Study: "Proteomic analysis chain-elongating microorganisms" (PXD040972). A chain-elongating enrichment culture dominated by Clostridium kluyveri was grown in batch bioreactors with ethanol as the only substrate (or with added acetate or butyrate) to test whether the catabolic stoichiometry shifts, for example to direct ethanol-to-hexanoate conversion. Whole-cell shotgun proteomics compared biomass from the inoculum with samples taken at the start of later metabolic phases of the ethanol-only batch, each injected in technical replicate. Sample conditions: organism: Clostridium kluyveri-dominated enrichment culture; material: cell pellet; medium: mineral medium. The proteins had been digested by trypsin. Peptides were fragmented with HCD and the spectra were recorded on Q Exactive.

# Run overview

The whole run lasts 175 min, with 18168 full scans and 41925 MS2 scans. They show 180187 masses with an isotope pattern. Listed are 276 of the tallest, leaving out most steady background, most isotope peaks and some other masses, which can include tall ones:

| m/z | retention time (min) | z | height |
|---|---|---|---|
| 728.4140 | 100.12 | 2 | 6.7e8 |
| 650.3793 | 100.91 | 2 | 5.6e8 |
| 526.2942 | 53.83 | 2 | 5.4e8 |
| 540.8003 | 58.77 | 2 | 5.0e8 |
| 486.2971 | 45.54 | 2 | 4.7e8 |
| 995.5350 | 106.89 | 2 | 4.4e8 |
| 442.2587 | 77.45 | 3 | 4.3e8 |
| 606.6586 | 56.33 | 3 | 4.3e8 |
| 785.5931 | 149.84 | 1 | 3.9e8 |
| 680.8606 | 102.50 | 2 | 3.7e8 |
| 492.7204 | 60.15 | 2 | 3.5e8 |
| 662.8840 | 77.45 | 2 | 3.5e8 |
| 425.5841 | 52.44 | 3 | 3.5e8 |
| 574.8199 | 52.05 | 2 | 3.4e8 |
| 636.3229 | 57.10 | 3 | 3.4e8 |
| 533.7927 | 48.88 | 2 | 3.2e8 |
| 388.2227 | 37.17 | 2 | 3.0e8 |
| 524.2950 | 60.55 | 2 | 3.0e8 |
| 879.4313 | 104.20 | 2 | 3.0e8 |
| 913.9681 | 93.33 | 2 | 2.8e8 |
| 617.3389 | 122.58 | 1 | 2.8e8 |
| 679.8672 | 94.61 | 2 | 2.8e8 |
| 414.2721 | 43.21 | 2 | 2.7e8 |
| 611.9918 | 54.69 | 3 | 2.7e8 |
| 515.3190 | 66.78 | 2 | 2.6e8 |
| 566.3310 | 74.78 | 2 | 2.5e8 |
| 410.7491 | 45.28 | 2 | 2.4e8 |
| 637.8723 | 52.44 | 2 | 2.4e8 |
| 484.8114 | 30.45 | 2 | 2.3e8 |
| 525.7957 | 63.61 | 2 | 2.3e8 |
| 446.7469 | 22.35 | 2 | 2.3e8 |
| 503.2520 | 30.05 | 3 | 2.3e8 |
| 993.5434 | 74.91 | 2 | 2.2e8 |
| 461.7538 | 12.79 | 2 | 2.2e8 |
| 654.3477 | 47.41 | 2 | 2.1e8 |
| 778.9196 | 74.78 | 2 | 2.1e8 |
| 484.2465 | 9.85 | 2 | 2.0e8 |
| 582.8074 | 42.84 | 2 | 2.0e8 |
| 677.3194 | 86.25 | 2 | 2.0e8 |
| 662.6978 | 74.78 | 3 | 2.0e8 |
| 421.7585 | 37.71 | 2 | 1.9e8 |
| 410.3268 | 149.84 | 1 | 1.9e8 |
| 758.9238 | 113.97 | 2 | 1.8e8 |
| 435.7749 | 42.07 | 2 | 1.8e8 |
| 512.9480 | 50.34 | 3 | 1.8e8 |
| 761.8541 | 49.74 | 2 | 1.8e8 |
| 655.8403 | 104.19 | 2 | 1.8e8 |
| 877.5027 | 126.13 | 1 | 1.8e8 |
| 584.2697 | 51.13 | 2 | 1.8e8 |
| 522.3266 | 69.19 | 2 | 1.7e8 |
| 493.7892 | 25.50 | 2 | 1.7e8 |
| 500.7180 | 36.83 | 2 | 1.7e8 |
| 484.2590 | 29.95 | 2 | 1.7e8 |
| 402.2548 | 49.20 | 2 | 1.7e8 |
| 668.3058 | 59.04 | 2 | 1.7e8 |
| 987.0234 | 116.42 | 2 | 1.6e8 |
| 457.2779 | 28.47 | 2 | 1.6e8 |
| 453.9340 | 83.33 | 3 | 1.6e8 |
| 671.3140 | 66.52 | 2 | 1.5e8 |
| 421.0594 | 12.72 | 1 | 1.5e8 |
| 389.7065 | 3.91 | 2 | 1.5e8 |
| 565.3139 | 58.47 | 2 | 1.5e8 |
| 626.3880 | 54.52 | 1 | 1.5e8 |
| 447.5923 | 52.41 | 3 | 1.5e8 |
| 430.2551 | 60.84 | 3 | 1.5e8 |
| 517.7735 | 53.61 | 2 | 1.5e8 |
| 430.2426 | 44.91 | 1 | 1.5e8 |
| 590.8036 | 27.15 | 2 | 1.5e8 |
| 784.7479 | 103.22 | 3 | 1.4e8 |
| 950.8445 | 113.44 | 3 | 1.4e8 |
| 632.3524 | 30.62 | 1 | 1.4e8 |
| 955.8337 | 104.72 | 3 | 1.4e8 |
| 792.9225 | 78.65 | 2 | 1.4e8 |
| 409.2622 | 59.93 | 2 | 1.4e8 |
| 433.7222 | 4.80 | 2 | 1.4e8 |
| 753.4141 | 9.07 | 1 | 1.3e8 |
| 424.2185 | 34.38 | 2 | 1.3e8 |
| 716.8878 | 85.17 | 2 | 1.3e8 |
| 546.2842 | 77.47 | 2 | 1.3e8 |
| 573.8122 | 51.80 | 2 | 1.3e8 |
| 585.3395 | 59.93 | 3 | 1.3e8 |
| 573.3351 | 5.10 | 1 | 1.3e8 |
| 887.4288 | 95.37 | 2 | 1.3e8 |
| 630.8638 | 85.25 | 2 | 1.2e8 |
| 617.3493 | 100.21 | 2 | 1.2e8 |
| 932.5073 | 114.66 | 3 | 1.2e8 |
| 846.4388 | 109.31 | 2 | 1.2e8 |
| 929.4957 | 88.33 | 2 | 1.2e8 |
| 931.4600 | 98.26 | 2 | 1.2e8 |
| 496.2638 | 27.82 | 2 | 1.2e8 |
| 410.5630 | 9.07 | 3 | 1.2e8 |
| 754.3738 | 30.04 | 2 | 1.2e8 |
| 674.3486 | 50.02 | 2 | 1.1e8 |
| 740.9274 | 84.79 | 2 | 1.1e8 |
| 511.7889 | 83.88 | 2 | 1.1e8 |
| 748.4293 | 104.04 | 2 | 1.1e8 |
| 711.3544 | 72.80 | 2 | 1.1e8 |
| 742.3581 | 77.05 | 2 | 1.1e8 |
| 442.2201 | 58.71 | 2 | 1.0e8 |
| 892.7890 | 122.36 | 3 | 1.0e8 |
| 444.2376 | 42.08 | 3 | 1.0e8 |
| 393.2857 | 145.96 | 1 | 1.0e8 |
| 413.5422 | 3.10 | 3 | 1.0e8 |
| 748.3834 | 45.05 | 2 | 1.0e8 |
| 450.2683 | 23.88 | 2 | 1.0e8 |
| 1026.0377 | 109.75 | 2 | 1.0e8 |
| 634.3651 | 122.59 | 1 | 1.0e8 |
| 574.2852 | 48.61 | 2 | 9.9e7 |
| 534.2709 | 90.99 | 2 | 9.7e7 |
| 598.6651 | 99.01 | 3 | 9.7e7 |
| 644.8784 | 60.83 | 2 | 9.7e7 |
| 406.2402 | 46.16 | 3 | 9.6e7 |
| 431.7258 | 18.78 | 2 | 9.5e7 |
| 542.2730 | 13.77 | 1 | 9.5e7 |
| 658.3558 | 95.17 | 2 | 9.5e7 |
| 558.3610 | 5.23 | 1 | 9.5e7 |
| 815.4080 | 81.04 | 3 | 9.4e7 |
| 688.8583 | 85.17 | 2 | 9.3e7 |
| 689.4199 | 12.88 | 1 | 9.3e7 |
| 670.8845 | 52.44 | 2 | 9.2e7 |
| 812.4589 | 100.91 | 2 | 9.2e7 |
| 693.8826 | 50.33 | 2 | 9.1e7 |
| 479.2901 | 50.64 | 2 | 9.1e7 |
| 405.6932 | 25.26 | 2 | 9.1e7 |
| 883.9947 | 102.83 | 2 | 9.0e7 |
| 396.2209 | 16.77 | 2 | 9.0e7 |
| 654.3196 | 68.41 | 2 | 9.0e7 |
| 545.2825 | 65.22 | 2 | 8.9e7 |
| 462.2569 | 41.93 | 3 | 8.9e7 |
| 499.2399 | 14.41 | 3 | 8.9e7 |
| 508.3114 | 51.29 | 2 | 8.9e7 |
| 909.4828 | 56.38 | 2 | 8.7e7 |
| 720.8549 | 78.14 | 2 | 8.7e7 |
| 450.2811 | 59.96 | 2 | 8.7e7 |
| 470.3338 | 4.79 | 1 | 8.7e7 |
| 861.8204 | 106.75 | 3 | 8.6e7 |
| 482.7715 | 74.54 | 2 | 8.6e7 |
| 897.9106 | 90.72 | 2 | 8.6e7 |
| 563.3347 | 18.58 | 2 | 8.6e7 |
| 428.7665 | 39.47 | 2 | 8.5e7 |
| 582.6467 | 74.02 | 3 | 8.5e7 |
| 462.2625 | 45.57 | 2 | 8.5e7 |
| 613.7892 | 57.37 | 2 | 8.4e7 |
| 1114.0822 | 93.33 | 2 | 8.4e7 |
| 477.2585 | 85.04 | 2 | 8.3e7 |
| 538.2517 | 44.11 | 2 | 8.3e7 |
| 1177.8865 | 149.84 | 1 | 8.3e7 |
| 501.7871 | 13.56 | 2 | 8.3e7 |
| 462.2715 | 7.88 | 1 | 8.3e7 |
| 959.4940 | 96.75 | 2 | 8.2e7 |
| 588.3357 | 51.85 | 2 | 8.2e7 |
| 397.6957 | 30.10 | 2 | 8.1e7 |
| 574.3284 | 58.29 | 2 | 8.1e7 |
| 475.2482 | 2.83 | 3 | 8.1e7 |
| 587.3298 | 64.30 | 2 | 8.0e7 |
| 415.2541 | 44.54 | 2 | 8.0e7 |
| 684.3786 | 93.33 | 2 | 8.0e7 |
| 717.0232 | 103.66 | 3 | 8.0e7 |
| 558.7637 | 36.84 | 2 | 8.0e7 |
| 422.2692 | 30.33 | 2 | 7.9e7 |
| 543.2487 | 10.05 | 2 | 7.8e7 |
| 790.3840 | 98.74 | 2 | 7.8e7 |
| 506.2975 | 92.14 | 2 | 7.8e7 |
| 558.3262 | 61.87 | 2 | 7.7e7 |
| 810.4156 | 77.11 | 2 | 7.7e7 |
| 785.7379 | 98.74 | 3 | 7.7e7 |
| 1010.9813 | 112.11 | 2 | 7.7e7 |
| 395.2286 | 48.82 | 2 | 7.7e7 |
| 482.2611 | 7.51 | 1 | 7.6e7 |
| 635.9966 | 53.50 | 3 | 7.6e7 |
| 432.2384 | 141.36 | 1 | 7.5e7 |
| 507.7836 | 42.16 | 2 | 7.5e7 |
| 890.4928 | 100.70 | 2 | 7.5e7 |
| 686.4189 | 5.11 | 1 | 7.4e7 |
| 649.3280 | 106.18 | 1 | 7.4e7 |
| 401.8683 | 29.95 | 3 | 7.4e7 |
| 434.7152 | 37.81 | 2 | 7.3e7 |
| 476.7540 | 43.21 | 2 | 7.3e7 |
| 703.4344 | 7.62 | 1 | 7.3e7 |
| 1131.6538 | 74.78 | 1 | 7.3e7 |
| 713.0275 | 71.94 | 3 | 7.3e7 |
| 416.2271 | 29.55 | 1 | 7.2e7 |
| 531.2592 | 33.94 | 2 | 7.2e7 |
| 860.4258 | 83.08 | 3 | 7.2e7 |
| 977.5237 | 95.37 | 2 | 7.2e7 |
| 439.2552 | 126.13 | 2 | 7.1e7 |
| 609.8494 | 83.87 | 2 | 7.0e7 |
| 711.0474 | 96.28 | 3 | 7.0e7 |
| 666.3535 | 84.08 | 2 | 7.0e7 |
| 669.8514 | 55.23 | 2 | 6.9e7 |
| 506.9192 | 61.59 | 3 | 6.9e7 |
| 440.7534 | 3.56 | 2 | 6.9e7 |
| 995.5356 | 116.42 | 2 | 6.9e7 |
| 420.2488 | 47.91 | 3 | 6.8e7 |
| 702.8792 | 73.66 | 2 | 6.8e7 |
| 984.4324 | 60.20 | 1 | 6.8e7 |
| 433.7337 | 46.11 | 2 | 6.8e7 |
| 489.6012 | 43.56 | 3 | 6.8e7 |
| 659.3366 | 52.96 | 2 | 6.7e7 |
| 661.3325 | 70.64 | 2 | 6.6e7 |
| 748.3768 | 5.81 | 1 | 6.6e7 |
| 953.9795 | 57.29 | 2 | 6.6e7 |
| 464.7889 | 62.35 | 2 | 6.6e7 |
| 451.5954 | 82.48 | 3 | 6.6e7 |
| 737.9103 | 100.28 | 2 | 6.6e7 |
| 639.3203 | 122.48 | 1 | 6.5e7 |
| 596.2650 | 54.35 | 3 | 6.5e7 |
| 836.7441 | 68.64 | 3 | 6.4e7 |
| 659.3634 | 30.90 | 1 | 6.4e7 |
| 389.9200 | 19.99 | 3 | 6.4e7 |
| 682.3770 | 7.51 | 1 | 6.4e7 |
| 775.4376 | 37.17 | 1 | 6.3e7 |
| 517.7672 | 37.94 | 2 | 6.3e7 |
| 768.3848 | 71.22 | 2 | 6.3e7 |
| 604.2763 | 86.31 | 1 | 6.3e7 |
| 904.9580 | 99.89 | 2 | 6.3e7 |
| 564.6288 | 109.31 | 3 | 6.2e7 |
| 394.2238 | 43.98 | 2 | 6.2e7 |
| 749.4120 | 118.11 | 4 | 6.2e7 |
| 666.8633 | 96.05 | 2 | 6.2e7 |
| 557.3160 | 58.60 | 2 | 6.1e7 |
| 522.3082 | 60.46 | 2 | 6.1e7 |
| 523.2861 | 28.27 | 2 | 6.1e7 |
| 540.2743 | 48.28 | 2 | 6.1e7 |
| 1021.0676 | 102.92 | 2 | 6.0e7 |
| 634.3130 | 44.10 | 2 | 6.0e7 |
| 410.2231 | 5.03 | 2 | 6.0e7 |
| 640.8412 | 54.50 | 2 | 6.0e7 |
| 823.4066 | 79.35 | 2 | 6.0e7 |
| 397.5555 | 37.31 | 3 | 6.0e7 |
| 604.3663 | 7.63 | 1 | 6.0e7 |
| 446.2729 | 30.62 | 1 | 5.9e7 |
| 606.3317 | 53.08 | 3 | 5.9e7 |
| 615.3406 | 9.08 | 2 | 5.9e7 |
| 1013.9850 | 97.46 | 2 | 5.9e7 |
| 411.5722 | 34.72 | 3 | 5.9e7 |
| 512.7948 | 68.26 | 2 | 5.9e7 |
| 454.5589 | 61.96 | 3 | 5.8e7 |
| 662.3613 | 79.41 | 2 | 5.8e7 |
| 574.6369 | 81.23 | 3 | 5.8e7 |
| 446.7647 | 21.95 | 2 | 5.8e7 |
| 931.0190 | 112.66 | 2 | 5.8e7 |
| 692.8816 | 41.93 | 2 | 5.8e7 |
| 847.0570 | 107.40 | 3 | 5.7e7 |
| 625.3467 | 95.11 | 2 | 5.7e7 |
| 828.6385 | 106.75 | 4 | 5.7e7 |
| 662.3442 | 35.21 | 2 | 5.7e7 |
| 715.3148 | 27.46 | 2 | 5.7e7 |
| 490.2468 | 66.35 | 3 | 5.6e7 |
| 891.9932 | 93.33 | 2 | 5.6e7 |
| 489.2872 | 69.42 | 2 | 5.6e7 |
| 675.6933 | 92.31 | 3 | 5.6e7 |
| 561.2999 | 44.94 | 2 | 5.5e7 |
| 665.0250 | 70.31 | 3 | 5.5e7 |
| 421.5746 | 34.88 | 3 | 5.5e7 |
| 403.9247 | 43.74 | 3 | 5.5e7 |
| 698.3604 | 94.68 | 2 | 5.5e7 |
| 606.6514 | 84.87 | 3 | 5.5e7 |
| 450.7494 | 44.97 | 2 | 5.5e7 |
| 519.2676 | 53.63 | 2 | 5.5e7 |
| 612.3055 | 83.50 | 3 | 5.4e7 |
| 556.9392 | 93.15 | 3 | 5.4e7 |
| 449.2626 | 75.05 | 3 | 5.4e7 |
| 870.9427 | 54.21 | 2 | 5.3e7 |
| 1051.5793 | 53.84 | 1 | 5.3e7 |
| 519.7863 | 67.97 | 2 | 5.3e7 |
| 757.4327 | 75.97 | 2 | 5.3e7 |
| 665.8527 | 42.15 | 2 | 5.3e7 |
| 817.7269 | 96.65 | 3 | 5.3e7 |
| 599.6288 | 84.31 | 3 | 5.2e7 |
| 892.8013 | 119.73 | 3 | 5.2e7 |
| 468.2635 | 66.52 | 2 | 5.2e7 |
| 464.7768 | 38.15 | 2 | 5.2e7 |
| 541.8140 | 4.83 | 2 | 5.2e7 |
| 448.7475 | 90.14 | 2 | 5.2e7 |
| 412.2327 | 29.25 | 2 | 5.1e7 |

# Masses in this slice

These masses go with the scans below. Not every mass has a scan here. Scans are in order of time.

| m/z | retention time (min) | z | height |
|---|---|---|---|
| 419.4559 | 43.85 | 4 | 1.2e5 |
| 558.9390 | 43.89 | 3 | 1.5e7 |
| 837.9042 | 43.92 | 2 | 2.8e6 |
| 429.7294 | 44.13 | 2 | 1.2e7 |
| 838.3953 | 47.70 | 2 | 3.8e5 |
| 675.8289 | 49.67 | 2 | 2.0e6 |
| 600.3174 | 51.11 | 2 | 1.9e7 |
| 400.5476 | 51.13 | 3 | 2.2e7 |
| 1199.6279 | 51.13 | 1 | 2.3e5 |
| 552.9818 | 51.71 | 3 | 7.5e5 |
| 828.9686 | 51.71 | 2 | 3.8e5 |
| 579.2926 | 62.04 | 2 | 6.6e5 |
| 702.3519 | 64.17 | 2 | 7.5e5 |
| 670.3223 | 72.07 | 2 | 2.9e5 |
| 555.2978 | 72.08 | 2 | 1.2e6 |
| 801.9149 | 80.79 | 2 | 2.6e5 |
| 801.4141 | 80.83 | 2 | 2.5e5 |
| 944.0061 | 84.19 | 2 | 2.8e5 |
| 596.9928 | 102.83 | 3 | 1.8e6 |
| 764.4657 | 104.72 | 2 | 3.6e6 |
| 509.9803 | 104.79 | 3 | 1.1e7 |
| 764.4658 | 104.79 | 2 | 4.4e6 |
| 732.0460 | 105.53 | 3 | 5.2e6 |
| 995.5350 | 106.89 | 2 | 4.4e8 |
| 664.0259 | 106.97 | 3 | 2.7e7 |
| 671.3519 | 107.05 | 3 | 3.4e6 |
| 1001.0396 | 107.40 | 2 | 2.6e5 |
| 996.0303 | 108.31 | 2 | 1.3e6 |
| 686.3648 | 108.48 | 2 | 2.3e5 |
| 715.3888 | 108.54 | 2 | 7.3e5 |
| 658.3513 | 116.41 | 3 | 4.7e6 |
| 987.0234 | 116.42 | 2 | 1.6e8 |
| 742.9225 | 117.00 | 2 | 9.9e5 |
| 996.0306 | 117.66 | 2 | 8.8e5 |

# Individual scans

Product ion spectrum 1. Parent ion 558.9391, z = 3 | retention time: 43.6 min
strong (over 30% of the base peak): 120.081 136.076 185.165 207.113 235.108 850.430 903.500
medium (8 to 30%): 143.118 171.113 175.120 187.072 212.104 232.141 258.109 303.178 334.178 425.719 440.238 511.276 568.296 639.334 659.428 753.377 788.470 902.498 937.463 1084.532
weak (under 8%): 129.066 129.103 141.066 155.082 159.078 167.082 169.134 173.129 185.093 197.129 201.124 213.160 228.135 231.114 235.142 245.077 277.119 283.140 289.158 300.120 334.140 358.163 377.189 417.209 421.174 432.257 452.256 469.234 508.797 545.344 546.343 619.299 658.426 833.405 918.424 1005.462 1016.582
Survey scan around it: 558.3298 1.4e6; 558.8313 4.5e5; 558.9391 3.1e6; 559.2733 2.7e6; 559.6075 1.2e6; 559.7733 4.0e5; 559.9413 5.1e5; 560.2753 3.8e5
Peptide: AYVAGEFAPNAGAHSGR (confidence 0.90)
Assignments: a2 at 207.113 | immonium Y at 136.076 | b2 at 235.108 | immonium F at 120.081 | y10 at 937.463 | b3 at 334.178 | y1 at 175.120 | internal-AGE at 258.109 | internal-GE at 187.072 | internal-PN at 212.104 | internal-VA-CO at 143.118 | internal-VA at 171.113 | y11 at 1084.532 | y2 at 232.141 | internal-GEF at 334.140 | internal-AG at 129.066 | y10++ at 469.234 | internal-APN at 283.140 | internal-GE-CO at 159.078 | internal-VAG at 228.135 | internal-EF at 277.119
Probable co-eluting peptide: VIDELIKER/2 at m/z 557.83, with b2 at 213.160 | y3 at 432.257 | y4 at 545.344 | y5 at 658.426 | y7 at 902.498

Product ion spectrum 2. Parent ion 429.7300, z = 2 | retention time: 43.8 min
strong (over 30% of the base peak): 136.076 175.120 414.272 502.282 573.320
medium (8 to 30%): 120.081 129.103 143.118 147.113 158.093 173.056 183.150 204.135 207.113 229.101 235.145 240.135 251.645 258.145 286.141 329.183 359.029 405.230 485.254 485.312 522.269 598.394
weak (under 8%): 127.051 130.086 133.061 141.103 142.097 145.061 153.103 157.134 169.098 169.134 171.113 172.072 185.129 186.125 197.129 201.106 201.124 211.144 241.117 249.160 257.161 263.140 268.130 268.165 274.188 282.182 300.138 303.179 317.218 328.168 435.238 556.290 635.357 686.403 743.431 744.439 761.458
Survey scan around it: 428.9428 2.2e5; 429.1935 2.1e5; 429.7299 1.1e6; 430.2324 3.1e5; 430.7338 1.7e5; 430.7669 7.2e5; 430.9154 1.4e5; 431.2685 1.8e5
Peptide: REAAGAGAR (confidence 0.35); else something else (confidence 0.65)
Assignments: y6 at 502.282 | y7 at 573.320 | y1 at 175.120 | y6++ at 251.645 | b5 at 485.254 | y1-NH3 at 158.093 | b6 at 556.290 | y3 at 303.179

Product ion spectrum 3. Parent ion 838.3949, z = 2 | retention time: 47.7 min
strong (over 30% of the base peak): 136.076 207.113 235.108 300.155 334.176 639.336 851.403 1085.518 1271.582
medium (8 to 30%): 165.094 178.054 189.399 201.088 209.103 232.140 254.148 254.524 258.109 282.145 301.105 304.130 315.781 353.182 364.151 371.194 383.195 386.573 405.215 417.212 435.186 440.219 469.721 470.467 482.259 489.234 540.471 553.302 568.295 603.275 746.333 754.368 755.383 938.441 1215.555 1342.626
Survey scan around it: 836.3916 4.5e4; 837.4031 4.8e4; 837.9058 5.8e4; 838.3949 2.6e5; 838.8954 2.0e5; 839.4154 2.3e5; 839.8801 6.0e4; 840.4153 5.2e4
Against scan 1, this peptide measures about 0.98 Da heavier. Recurring here: scan 1's b2, b3 and y2. Shifted by that mass, divided by the ion's charge: that scan's y10 to 938.441, y10++ to 469.721, y11 to 1085.518.
Peptide: AYVAGEFAPN[Deamidated]AGAHSGR (confidence 0.55); else something else (confidence 0.45)
Assignments: b2 at 235.108 | a2 at 207.113 | immonium Y at 136.076 | b3 at 334.176 | y11 at 1085.518 | y13 at 1271.582 | y10 at 938.441 | y14 at 1342.626 | internal-AGE at 258.109 | b4 at 405.215 | y2 at 232.140 | y10++ at 469.721

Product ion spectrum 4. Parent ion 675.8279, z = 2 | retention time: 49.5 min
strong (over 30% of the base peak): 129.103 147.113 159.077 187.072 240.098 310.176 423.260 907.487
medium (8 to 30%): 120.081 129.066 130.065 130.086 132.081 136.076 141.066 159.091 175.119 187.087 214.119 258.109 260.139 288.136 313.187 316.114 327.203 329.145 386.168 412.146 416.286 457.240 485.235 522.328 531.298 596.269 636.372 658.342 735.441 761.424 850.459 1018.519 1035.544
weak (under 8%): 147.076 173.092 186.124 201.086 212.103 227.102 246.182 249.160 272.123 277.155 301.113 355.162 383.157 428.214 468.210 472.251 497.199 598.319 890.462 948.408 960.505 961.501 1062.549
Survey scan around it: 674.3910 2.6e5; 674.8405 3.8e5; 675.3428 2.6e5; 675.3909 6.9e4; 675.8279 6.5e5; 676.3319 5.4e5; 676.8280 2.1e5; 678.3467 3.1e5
Peptide: DAEQGDVNVIYK (confidence 0.99)
Assignments: a2 at 159.077 | b2 at 187.072 | y2 at 310.176 | y8 at 907.487 | y1 at 147.113 | internal-EQ-H2O at 240.098 | y1-H2O at 129.103 | y3 at 423.260 | y1-NH3 at 130.086 | internal-VN at 214.119 | y9-NH3 at 1018.519 | y5 at 636.372 | immonium Y at 136.076 | b3 at 316.114 | y6 at 735.441 | internal-EQ at 258.109 | y9 at 1035.544 | y4 at 522.328 | internal-AEQG at 386.168 | internal-NVI at 327.203 | internal-VNV at 313.187 | y7 at 850.459 | internal-AEQ at 329.145 | internal-VN-CO at 186.124 | y8-NH3 at 890.462 | internal-AE at 201.086 | internal-AE-CO at 173.092 | internal-QGD at 301.113 | internal-GDV at 272.123 | internal-DVNV at 428.214 | internal-IY-CO at 249.160 | internal-IY at 277.155

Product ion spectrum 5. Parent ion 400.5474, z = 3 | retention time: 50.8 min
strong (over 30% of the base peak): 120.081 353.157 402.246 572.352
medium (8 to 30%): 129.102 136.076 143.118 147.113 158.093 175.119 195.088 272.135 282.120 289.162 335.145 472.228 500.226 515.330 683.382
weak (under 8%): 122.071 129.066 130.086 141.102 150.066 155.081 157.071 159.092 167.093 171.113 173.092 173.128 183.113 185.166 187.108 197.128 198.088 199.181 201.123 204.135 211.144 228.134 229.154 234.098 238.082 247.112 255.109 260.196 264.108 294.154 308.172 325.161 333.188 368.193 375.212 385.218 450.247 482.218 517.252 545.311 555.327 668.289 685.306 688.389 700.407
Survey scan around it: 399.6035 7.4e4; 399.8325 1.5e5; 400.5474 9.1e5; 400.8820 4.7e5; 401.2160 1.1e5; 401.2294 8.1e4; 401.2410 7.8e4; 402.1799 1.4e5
Peptide: HGSAFQGLLNR (confidence 0.99)
Assignments: immonium F at 120.081 | y5 at 572.352 | b4 at 353.157 | y3 at 402.246 | y1 at 175.119 | b2 at 195.088 | b3 at 282.120 | b5 at 500.226 | y2 at 289.162 | y2-NH3 at 272.135 | y6-NH3 at 683.382 | b4-H2O at 335.145 | y4 at 515.330 | internal-GL-CO at 143.118 | a5 at 472.228 | y1-NH3 at 158.093 | b3-H2O at 264.108 | a4 at 325.161 | y3-NH3 at 385.218 | internal-LN at 228.134 | b7 at 685.306 | y6 at 700.407 | b5-H2O at 482.218 | internal-GL at 171.113 | a2 at 167.093 | y5-NH3 at 555.327

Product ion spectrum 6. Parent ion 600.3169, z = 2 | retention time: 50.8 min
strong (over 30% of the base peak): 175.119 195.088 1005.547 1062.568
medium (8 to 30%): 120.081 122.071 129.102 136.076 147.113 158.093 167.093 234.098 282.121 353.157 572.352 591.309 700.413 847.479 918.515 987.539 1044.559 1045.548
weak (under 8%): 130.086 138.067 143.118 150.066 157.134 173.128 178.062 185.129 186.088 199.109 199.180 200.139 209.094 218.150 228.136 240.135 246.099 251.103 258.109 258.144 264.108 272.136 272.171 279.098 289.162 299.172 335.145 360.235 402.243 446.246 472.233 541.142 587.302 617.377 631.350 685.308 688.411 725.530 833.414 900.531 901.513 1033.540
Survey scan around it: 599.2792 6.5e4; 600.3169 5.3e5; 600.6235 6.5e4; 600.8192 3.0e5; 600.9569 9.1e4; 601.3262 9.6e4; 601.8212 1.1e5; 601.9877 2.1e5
The same neutral mass as scan 5, at another charge and at about the same time. Recurring here: that scan's b3, b4, b7, y1, y2, y3, y5 and y6.
Peptide: HGSAFQGLLNR (confidence 0.99)
Assignments: y10 at 1062.568 | b2 at 195.088 | y9 at 1005.547 | y1 at 175.119 | y8 at 918.515 | a2 at 167.093 | y5 at 572.352 | immonium F at 120.081 | y7 at 847.479 | precursor-H2O++ at 591.309 | b3 at 282.121 | y9-H2O at 987.539 | y6 at 700.413 | y1-NH3 at 158.093 | b4 at 353.157 | y10-H2O at 1044.559 | y10-NH3 at 1045.548 | internal-QGL at 299.172 | y3 at 402.243 | internal-QG at 186.088 | b4-H2O at 335.145 | y2-NH3 at 272.136 | y2 at 289.162 | b7 at 685.308 | b3-H2O at 264.108 | internal-LN-CO at 200.139 | internal-LN at 228.136

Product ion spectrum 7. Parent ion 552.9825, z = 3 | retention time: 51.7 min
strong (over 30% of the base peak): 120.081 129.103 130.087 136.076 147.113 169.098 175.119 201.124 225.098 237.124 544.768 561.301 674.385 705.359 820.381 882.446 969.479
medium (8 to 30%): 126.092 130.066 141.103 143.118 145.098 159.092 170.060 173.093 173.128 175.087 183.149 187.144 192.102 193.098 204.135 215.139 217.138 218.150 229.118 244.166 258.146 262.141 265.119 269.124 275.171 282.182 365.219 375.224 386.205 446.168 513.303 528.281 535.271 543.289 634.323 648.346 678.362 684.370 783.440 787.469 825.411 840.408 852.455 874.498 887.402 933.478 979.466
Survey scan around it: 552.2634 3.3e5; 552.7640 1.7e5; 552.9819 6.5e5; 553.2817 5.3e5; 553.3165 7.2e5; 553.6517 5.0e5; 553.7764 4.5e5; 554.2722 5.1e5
Peptide: KVEGVGNVSLLGTQQK (confidence 0.99)
Assignments: y1-H2O at 129.103 | y5 at 561.301 | y1 at 147.113 | y6 at 674.385 | y1-NH3 at 130.087 | b7 at 684.370 | y2-NH3 at 258.146 | y7 at 787.469 | y2 at 275.171 | b9-H2O at 852.455 | y8 at 874.498 | b5 at 513.303 | y3-NH3 at 386.205 | y5-H2O at 543.289 | b8 at 783.440

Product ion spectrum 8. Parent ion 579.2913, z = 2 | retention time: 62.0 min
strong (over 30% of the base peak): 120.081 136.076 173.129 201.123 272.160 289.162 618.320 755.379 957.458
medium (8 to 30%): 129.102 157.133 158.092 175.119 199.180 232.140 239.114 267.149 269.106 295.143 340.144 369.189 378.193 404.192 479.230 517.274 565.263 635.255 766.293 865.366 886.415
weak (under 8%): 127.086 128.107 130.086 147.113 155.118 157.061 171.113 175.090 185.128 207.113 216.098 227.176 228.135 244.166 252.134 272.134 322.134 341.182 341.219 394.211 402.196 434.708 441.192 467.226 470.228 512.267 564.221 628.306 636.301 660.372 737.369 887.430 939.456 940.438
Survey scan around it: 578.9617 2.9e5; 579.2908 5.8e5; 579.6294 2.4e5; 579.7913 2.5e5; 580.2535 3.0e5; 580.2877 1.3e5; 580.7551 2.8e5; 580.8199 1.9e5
Peptide: TVAMHTLDGGR (confidence 0.99)
Assignments: a2 at 173.129 | y3 at 289.162 | b2 at 201.123 | y6 at 618.320 | b3 at 272.160 | y7 at 755.379 | y9 at 957.458 | y5 at 517.274 | y7-H2O++ at 369.189 | y7++ at 378.193 | y1 at 175.119 | y8 at 886.415 | internal-MH at 269.106 | y9++ at 479.230 | y2 at 232.140 | y4 at 404.192 | internal-AMH at 340.144 | y1-NH3 at 158.092 | internal-HT at 239.114 | a3 at 244.166 | y8-H2O++ at 434.708 | y7-H2O at 737.369 | y9-H2O++ at 470.228 | internal-VA at 171.113 | internal-HTLD at 467.226 | y9-NH3 at 940.438 | internal-AMHT at 441.192 | y3-NH3 at 272.134

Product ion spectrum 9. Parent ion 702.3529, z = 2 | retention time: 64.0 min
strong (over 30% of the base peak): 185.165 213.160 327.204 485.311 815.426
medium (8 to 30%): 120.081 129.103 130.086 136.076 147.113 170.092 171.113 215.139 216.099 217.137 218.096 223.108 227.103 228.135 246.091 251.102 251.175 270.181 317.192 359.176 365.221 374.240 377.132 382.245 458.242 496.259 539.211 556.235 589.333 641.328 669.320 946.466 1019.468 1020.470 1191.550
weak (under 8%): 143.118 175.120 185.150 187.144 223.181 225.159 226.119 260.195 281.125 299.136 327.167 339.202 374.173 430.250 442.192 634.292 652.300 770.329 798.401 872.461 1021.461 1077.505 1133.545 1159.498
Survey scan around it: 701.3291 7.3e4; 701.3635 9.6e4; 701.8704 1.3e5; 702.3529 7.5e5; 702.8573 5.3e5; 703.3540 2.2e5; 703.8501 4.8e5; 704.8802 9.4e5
Peptide: VLNMMPESQNIK (confidence 0.99)
Assignments: y7 at 815.426 | b3 at 327.204 | a2 at 185.165 | b2 at 213.160 | y8 at 946.466 | internal-LN at 228.135 | y5 at 589.333 | internal-SQ at 216.099 | internal-NM-CO at 218.096 | internal-PESQN at 556.235 | internal-NMM at 377.132 | y1-H2O at 129.103 | internal-LNM at 359.176 | internal-NM at 246.091 | y1-NH3 at 130.086 | internal-PESQNI at 669.320 | internal-PE at 227.103 | y1 at 147.113 | y3 at 374.240 | y10 at 1191.550 | b4 at 458.242 | internal-PESQ at 442.192 | y9 at 1077.505 | y7-NH3 at 798.401 | y2 at 260.195 | a4 at 430.250

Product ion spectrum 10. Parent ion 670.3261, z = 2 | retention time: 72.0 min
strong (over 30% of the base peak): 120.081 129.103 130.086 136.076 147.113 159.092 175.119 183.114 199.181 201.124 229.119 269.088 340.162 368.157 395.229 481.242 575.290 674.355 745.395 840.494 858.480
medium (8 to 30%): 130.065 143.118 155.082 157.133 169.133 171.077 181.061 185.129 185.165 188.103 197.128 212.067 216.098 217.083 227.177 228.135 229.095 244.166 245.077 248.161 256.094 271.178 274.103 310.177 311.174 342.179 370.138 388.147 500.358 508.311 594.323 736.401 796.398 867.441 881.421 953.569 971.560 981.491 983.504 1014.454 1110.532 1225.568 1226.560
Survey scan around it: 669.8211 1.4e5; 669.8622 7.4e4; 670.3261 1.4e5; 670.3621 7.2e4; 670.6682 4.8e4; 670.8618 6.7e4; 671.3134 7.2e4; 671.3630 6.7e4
Peptide: IDENMNNIFTK via the M+1 peak (confidence 0.99)
Assignments: a2 at 201.124 | b2 at 229.119 | y1-H2O at 129.103 | y3 at 395.229 | y1 at 147.113 | immonium F at 120.081 | y1-NH3 at 130.086 | y2 at 248.161 | y6 at 736.401 | y7 at 867.441 | y4 at 508.311 | y8 at 981.491 | internal-NNI at 342.179 | y10 at 1225.568 | y9 at 1110.532

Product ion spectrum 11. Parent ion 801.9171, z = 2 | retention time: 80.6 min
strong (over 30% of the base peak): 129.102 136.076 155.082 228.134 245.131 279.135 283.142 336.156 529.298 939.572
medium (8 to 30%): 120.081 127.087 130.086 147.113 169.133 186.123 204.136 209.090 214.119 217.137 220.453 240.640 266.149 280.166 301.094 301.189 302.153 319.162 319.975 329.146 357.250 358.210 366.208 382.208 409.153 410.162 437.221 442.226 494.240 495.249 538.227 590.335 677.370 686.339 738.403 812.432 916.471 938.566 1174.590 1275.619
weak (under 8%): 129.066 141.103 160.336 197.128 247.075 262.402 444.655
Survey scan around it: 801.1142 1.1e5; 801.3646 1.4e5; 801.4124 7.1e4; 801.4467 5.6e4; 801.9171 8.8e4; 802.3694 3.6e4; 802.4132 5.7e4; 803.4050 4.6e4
Peptide: INVDMISQTAPIDGK via the M+1 peak (confidence 0.99)
Assignments: y1-H2O at 129.102 | y5 at 529.298 | b2 at 228.134 | y9 at 916.471 | y1-NH3 at 130.086 | y1 at 147.113 | y3 at 319.162 | b4 at 442.226 | y2-H2O at 186.123 | y12 at 1275.619 | y2 at 204.136

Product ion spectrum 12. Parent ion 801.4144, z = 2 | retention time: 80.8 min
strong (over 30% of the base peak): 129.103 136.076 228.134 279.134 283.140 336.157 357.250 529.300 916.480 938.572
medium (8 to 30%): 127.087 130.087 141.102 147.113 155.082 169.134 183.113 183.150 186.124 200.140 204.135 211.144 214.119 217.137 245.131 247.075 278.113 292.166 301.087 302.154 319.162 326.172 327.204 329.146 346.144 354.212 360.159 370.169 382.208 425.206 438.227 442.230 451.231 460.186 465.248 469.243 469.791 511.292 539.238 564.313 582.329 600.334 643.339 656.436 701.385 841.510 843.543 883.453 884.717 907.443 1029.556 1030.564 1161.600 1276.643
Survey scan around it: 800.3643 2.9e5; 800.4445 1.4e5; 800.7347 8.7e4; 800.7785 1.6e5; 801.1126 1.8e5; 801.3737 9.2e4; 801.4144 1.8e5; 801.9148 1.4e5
Peptide: INVDMISQTAPIDGK (confidence 0.99)
Assignments: y5 at 529.300 | y1-H2O at 129.103 | b2 at 228.134 | y9 at 916.480 | y3 at 319.162 | internal-NVD at 329.146 | internal-PID at 326.172 | y6 at 600.334 | y1 at 147.113 | y2 at 204.135 | b4 at 442.230 | y7 at 701.385 | y10 13C at 1030.564 | internal-VDM at 346.144 | y2-H2O at 186.124 | a2 at 200.140 | y10 at 1029.556 | b4-NH3 at 425.206 | y1-NH3 at 130.087 | y6-H2O at 582.329 | b3 at 327.204 | internal-NVDM at 460.186 | y5-H2O at 511.292 | internal-DMI at 360.159

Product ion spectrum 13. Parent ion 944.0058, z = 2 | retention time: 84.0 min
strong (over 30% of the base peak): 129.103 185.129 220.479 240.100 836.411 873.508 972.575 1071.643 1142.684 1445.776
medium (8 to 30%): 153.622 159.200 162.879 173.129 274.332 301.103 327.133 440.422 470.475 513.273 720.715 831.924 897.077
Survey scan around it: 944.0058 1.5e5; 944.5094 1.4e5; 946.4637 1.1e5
Peptide: LAEQSSEAVVGIQDTIVK (confidence 0.90)
Assignments: y8 at 873.508 | y9 at 972.575 | y10 at 1071.643 | y11 at 1142.684 | b2 at 185.129 | y14 at 1445.776 | y1-H2O at 129.103

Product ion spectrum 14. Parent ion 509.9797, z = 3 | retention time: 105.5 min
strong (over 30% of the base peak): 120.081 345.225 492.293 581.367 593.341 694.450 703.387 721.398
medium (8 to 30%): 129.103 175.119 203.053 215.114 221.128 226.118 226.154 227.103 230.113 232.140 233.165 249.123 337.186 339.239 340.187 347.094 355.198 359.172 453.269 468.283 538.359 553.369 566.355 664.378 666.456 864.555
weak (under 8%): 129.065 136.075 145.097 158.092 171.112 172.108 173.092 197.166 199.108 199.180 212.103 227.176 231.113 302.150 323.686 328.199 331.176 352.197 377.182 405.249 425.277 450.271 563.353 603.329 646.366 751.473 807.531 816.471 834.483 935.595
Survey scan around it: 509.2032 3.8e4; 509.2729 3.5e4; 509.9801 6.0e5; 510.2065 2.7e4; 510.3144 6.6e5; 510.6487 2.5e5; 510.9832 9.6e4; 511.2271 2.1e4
Peptide: KPEILLIGATFIGR (confidence 0.99)
Assignments: y7 at 721.398 | b6 at 694.450 | y4 at 492.293 | b5 at 581.367 | y3 at 345.225 | y5 at 593.341 | y7-H2O at 703.387 | immonium F at 120.081 | internal-PEI at 340.187 | internal-TF-CO at 221.128 | y1 at 175.119 | internal-PE at 227.103 | y2 at 232.140 | b4 at 468.283 | internal-PEIL at 453.269 | y6 at 664.378 | a6 at 666.456 | b2 at 226.154 | b8 at 864.555 | y2-NH3 at 215.114 | b3-H2O at 337.186 | b3 at 355.198 | internal-PEILL at 566.355 | a5 at 553.369 | internal-GAT at 230.113 | internal-TF at 249.123 | y1-NH3 at 158.092 | internal-IG at 171.112 | y3-NH3 at 328.199 | y7-H2O++ at 352.197 | b4-H2O at 450.271 | y6-H2O at 646.366 | internal-IL-CO at 199.180 | internal-GATF at 377.182 | internal-IL at 227.176 | b5-H2O at 563.353 | y8 at 834.483 | internal-PE-CO at 199.108 | b7 at 807.531 | internal-GAT-H2O at 212.103 | internal-AT at 173.092 | b9 at 935.595 | y8-H2O at 816.471 | internal-TF-H2O at 231.113 | y6-H2O++ at 323.686 | internal-AT-CO at 145.097 | internal-GA at 129.065

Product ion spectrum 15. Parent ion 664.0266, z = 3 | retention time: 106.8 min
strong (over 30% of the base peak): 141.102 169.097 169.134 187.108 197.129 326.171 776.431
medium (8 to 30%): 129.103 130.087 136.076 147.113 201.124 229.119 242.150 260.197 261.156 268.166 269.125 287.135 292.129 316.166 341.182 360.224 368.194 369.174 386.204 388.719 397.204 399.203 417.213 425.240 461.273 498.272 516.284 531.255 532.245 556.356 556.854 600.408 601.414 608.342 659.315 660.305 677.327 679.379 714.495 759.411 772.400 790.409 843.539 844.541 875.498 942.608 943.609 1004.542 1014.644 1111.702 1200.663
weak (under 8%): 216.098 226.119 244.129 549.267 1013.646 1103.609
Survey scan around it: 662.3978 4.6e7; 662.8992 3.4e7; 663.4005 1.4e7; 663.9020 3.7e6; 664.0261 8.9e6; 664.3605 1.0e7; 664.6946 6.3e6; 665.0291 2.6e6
Peptide: QSAVYAGLPVEVPAFTVNK (confidence 0.99)
Assignments: y7 at 776.431 | internal-PVE at 326.171 | y9 at 1004.542 | y2 at 261.156 | internal-GLP at 268.166 | y1-H2O at 129.103 | internal-PAFT at 417.213 | y4 at 461.273 | y1 at 147.113 | internal-PAF at 316.166 | internal-PVEV at 425.240 | b8 at 790.409 | y5 at 608.342 | y8 at 875.498 | y7++ at 388.719 | immonium Y at 136.076 | b8-H2O at 772.400 | b7-NH3 at 660.305 | b7 at 677.327 | y11 at 1200.663 | internal-PAFTV at 516.284 | b7-H2O at 659.315 | y6 at 679.379 | internal-YAG at 292.129 | y3 at 360.224 | internal-AGL at 242.150 | y1-NH3 at 130.087 | b5-H2O at 531.255 | b4-NH3 at 369.174 | b3 at 287.135 | b4 at 386.204 | b4-H2O at 368.194 | b5-NH3 at 532.245 | b3-H2O at 269.125 | y7-NH3 at 759.411 | y10 at 1103.609 | b2 at 216.098 | y2-NH3 at 244.129 | b5 at 549.267

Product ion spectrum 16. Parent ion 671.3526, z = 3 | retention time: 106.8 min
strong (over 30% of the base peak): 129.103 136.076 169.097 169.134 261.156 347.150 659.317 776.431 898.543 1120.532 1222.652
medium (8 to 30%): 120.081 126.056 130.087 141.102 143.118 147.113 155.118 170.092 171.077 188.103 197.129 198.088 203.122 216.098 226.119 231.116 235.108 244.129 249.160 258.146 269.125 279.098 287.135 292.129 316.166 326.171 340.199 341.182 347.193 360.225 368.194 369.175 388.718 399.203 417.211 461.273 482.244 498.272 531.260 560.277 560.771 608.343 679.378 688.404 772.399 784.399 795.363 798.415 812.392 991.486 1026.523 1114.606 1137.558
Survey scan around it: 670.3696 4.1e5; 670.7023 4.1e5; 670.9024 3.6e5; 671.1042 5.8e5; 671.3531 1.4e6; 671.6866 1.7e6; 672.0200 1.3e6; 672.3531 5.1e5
Against scan 15, the neutral mass is about 21.98 Da heavier. The peaks in common include scan 15's y1, y2, y3, y4, y5, y6, y7 and y7++. Shifted by that mass: that scan's y9 to 1026.523, y11 to 1222.652.
Peptide: QSAVYAGLPVEVPAFTVNK with a sodium ion in place of a proton (+21.982 Da); the site is not settled (confidence 0.90)
Assignments: immonium Y at 136.076 | y7 at 776.431 | y1-H2O at 129.103 | y2 at 261.156 | b7-H2O at 659.317 | internal-PV-CO at 169.134 | b11-NH3 at 1120.532 | internal-PA at 169.097 | y11 at 1222.652 | y1 at 147.113 | internal-YAG at 292.129 | immonium F at 120.081 | internal-PV at 197.129 | b11 at 1137.558 | y7++ at 388.718 | y1-NH3 at 130.087 | b3-H2O at 269.125 | internal-PA-CO at 141.102 | b2 at 216.098 | internal-PAF at 316.166 | y5 at 608.343 | b8-H2O at 772.399 | y2-NH3 at 244.129 | y3 at 360.225 | b4-H2O at 368.194 | b2-H2O at 198.088 | internal-PAFT at 417.211 | internal-YA at 235.108 | b3 at 287.135 | internal-SAV at 258.146 | y9 at 1026.523 | b5-H2O at 531.260 | y6 at 679.378 | y4 at 461.273 | b4-NH3 at 369.175 | a2 at 188.103

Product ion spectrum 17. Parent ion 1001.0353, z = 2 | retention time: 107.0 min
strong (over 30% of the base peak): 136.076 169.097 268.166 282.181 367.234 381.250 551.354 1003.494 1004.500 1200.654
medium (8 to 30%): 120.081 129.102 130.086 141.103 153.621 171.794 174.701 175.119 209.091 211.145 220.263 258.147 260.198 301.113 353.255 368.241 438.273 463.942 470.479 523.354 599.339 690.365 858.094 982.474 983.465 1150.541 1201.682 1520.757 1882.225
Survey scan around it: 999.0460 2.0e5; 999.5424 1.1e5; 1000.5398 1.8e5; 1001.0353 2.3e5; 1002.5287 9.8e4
Peptide: LPAVVALN[Deamidated]AFPTDTEAELK via the M+1 peak (confidence 0.90)
Assignments: internal-PAV at 268.166 | y9 13C at 1004.500 | b3 at 282.181 | y9 at 1003.494 | b4 at 381.250 | internal-PAVV at 367.234 | b6 at 551.354 | internal-PAVVA at 438.273 | y2 at 260.198 | b2 at 211.145 | a4 at 353.255 | y1-H2O at 129.102 | y14 at 1520.757 | y6 at 690.365 | y1-NH3 at 130.086 | immonium F at 120.081

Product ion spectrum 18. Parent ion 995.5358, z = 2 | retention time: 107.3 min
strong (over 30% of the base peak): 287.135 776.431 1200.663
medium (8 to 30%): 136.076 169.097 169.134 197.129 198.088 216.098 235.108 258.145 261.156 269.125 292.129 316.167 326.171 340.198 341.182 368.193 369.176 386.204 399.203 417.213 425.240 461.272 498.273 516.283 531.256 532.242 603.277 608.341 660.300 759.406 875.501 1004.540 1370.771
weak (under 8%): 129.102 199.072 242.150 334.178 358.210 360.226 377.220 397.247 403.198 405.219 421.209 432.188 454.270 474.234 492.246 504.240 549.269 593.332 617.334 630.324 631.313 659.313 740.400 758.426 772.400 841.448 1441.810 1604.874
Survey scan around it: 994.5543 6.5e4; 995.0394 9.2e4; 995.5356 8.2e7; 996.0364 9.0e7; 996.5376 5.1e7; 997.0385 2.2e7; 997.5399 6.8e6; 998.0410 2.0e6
The same neutral mass as scan 15, in a different charge state and at about the same time. The peaks in common include scan 15's y2, y3, y4, y5, y7, y8, y9 and y11.
Peptide: QSAVYAGLPVEVPAFTVNK (confidence 0.99)
Assignments: y7 at 776.431 | y11 at 1200.663 | b3 at 287.135 | b2 at 216.098 | b4-NH3 at 369.176 | b3-H2O at 269.125 | internal-PVE at 326.171 | internal-YAG at 292.129 | b4-H2O at 368.193 | immonium Y at 136.076 | internal-PVEV at 425.240 | b4 at 386.204 | y2 at 261.156 | internal-PAFT at 417.213 | y8 at 875.501 | internal-SAV at 258.145 | y4 at 461.272 | y5 at 608.341 | y13 at 1370.771 | internal-PAFTV at 516.283 | b5-NH3 at 532.242 | b7-NH3 at 660.300 | internal-PAF at 316.167 | y9 at 1004.540 | internal-PV-CO at 169.134 | b2-H2O at 198.088 | y7-NH3 at 759.406 | b6-NH3 at 603.277 | b5-H2O at 531.256 | internal-PV at 197.129 | internal-YA at 235.108 | internal-PA at 169.097 | y14 at 1441.810 | y15 at 1604.874 | b8-H2O at 772.400 | a4 at 358.210 | y3 at 360.226 | b7-H2O at 659.313 | internal-PAFTVN at 630.324 | b2-NH3 at 199.072 | internal-AGL at 242.150 | y7-H2O at 758.426 | internal-SAVY at 421.209 | internal-AVY at 334.178 | b5 at 549.269 | internal-PVEVPA at 593.332 | y1-H2O at 129.102

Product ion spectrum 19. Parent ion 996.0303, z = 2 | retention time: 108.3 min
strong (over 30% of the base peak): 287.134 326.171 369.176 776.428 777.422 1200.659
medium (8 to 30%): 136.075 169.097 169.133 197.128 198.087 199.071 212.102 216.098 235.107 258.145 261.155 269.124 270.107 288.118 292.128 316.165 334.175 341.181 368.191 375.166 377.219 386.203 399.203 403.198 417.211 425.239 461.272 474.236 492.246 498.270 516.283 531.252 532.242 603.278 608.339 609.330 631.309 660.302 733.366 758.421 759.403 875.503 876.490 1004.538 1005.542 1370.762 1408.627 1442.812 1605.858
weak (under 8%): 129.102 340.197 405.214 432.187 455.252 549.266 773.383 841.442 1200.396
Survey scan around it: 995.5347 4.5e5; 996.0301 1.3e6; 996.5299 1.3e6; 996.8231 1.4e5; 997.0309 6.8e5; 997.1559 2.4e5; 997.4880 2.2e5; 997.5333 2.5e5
Peptide: QSAVYAGLPVEVPAFTVNK via the M+1 peak (confidence 0.85); else something else (confidence 0.15)
Assignments: y7 at 776.428 | y11 at 1200.659 | b3 at 287.134 | b4-NH3 at 369.176 | internal-PVE at 326.171 | internal-PVEV at 425.239 | immonium Y at 136.075 | b2 at 216.098 | internal-YAG at 292.128 | internal-PV-CO at 169.133 | b3-H2O at 269.124 | b3-NH3 at 270.107 | internal-PAFT at 417.211 | y13 at 1370.762 | b4-H2O at 368.191 | b7-NH3 at 660.302 | y2 at 261.155 | internal-SAV at 258.145 | y5 at 608.339 | b5-NH3 at 532.242 | y8 at 875.503 | y4 at 461.272 | b4 at 386.203 | internal-PA at 169.097 | internal-PV at 197.128 | internal-YA at 235.107 | b6-NH3 at 603.278 | internal-PAF at 316.165 | y9 13C at 1005.542 | internal-PAFTV at 516.283 | b5-H2O at 531.252 | y9 at 1004.538 | y7-NH3 at 759.403 | b2-NH3 at 199.071 | internal-AVY at 334.175 | y7-H2O at 758.421 | b2-H2O at 198.087 | y1-H2O at 129.102 | b5 at 549.266 | internal-AVYA at 405.214 | b8-NH3 at 773.383

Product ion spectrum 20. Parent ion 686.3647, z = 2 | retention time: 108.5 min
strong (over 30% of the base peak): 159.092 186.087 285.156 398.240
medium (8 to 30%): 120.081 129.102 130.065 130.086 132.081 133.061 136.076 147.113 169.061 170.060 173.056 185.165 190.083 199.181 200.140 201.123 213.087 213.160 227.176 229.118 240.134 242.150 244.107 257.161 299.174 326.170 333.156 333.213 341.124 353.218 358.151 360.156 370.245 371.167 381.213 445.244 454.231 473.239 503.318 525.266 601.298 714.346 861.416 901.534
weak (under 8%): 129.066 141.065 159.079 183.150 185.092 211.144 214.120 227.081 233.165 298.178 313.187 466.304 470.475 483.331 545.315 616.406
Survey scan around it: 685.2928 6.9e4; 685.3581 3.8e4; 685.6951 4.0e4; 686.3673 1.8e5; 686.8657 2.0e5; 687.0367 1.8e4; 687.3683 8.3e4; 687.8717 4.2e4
Peptide: ANVLIFPDIQAGN (confidence 0.99)
Assignments: b3 at 285.156 | b2 at 186.087 | b4 at 398.240 | immonium F at 120.081 | y1 at 133.061 | internal-PDIQ at 454.231 | internal-PDI at 326.170 | y2-NH3 at 173.056 | y7 at 714.346 | internal-FPD at 360.156 | y8 at 861.416 | y2 at 190.083 | internal-IFPD at 473.239 | a3 at 257.161 | b2-NH3 at 169.061 | a4 at 370.245 | internal-PDIQA at 525.266 | b4-NH3 at 381.213 | y4-H2O at 371.167 | internal-IQA at 313.187

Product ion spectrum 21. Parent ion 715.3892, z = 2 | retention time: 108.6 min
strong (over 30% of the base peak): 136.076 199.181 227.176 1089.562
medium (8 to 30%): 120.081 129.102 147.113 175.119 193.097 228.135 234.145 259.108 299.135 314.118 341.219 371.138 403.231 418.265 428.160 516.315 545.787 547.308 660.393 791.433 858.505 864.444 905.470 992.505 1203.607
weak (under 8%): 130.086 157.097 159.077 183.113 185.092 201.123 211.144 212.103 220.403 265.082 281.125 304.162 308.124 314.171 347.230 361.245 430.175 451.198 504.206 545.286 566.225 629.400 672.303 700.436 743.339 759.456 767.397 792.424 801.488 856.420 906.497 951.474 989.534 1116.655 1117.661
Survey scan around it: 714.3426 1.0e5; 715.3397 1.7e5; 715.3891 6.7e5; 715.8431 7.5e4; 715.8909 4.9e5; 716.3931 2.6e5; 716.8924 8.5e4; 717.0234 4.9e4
Peptide: LLNPSNMLEALSK (confidence 0.99)
Assignments: a2 at 199.181 | y10 at 1089.562 | b2 at 227.176 | y4 at 418.265 | y2 at 234.145 | y6 at 660.393 | y5 at 547.308 | y1-H2O at 129.102 | y1 at 147.113 | y8 at 905.470 | y9 at 992.505 | b3 at 341.219 | internal-LN at 228.135 | internal-NPS at 299.135 | y11 at 1203.607 | y10++ 13C at 545.787 | y7 at 791.433 | y1-NH3 at 130.086 | y3 at 347.230 | internal-NPS-H2O at 281.125 | y10++ at 545.286 | internal-PSNM at 430.175 | internal-NP at 212.103 | internal-PSNMLE at 672.303 | internal-PS at 185.092 | internal-PS-CO at 157.097 | internal-LS-H2O at 183.113 | internal-LEA at 314.171 | internal-LS at 201.123

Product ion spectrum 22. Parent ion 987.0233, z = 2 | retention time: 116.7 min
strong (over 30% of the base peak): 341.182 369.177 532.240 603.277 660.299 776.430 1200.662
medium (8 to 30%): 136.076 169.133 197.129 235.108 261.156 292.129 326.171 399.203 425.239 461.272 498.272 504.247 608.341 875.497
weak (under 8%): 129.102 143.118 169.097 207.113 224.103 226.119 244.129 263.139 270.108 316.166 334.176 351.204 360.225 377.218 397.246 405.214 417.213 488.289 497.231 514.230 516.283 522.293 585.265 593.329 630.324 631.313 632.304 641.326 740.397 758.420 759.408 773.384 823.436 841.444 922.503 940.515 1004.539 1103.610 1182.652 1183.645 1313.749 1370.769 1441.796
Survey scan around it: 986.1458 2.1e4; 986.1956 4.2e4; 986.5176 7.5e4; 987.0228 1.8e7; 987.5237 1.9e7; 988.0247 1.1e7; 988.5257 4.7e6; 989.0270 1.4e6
Compared with scan 18, the neutral mass is about 17.03 Da lighter. Shared peaks include scan 18's y4, y5, y7, y8, y9, y11, y13 and y14. Shifted by that mass: that scan's b3 to 270.108, b4 to 369.177, b5 to 532.240.
Peptide: [Gln->pyro-Glu]-QSAVYAGLPVEVPAFTVNK (confidence 0.99)
Assignments: b4 at 369.177 | y11 at 1200.662 | a4 at 341.182 | y7 at 776.430 | b5 at 532.240 | b7 at 660.299 | b6 at 603.277 | internal-YAG at 292.129 | internal-PVE at 326.171 | internal-PVEV at 425.239 | immonium Y at 136.076 | y4 at 461.272 | y8 at 875.497 | a5 at 504.247 | internal-YA at 235.108 | internal-PV-CO at 169.133 | y2 at 261.156 | y5 at 608.341 | internal-PV at 197.129 | y9 at 1004.539 | internal-PAFT at 417.213 | internal-PAF at 316.166 | y13 at 1370.769 | internal-PAFTV at 516.283 | y7-NH3 at 759.408 | a7 at 632.304 | y3 at 360.225 | internal-PA at 169.097 | internal-YA-CO at 207.113 | internal-PAFTVN at 630.324 | y7-H2O at 758.420 | y11-NH3 at 1183.645 | y1-H2O at 129.102 | y11-H2O at 1182.652 | internal-PVEVPA at 593.329 | b3 at 270.108 | y10 at 1103.610 | y18-H2O++ at 922.503 | y14 at 1441.796 | b8 at 773.384 | internal-AVY at 334.176 | y2-NH3 at 244.129 | internal-AVYA at 405.214 | y12 at 1313.749 | b5-H2O at 514.230 | b6-H2O at 585.265 | internal-PVEVP at 522.293 | internal-VY at 263.139

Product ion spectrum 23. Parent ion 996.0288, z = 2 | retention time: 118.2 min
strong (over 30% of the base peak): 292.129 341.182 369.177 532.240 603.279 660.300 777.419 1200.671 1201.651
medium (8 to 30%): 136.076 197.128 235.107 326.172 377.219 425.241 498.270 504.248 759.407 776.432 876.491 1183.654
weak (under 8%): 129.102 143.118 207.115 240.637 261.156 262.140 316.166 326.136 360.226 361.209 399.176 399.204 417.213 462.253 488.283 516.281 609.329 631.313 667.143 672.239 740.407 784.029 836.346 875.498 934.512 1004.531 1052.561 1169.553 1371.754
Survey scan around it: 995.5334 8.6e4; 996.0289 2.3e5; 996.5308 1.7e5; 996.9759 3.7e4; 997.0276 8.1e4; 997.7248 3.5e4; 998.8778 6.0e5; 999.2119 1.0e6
Against scan 15, this peptide measures about 0.99 Da heavier. Shifted by that mass: scan 15's y2 to 262.140, y3 to 361.209, y4 to 462.253, y5 to 609.329, y7 to 777.419.
Peptide: QSAVYAGLPVEVPAFTVN[Deamidated]K (confidence 0.80); else something else (confidence 0.20)
Assignments: b4-NH3 at 369.177 | y11 at 1201.651 | y7 at 777.419 | b5-NH3 at 532.240 | b7-NH3 at 660.300 | b6-NH3 at 603.279 | internal-YAG at 292.129 | internal-PVEV at 425.241 | immonium Y at 136.076 | internal-PVE at 326.172 | internal-YA at 235.107 | internal-PV at 197.128 | y7-H2O at 759.407 | y11-H2O at 1183.654 | y8 at 876.491 | internal-PAFTV at 516.281 | y13 at 1371.754 | internal-PAFT at 417.213 | y3 at 361.209 | y5 at 609.329 | internal-PAFTVN[Deamidated] at 631.313 | y2 at 262.140 | y1-H2O at 129.102 | y4 at 462.253 | internal-PAF at 316.166 | internal-YA-CO at 207.115

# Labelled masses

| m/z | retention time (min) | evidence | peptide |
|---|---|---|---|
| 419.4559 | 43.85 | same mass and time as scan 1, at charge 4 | AYVAGEFAPNAGAHSGR |
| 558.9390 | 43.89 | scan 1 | AYVAGEFAPNAGAHSGR |
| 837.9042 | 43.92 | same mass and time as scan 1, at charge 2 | AYVAGEFAPNAGAHSGR |
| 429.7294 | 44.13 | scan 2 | REAAGAGAR (only a guess) |
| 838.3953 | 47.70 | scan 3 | AYVAGEFAPN[Deamidated]AGAHSGR (uncertain) |
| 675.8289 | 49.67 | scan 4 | DAEQGDVNVIYK |
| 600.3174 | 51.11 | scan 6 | HGSAFQGLLNR |
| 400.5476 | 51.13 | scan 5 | HGSAFQGLLNR |
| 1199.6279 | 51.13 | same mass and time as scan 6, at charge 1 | HGSAFQGLLNR |
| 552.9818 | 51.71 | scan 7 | KVEGVGNVSLLGTQQK |
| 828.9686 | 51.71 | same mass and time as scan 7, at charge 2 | KVEGVGNVSLLGTQQK |
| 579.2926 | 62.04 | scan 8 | TVAMHTLDGGR |
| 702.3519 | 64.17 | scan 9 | VLNMMPESQNIK |
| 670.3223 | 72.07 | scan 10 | IDENMNNIFTK via the M+1 peak |
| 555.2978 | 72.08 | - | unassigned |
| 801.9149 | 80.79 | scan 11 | INVDMISQTAPIDGK via the M+1 peak |
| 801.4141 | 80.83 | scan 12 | INVDMISQTAPIDGK |
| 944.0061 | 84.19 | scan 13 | LAEQSSEAVVGIQDTIVK |
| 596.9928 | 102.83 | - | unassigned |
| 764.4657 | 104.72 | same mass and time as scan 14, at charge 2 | KPEILLIGATFIGR |
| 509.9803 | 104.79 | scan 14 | KPEILLIGATFIGR |
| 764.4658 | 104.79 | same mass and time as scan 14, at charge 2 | KPEILLIGATFIGR |
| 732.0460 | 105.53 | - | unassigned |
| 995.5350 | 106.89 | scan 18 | QSAVYAGLPVEVPAFTVNK |
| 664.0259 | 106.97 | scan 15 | QSAVYAGLPVEVPAFTVNK |
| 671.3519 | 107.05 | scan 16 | QSAVYAGLPVEVPAFTVNK and a sodium ion in place of a proton (+21.982 Da), position not fixed by the fragments |
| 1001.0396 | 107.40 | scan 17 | LPAVVALN[Deamidated]AFPTDTEAELK via the M+1 peak |
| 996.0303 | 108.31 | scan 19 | QSAVYAGLPVEVPAFTVNK via the M+1 peak |
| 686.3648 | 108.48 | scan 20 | ANVLIFPDIQAGN |
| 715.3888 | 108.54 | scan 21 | LLNPSNMLEALSK |
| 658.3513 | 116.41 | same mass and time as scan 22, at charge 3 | [Gln->pyro-Glu]-QSAVYAGLPVEVPAFTVNK |
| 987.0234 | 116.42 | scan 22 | [Gln->pyro-Glu]-QSAVYAGLPVEVPAFTVNK |
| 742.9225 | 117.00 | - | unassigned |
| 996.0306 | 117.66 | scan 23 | QSAVYAGLPVEVPAFTVN[Deamidated]K (uncertain) |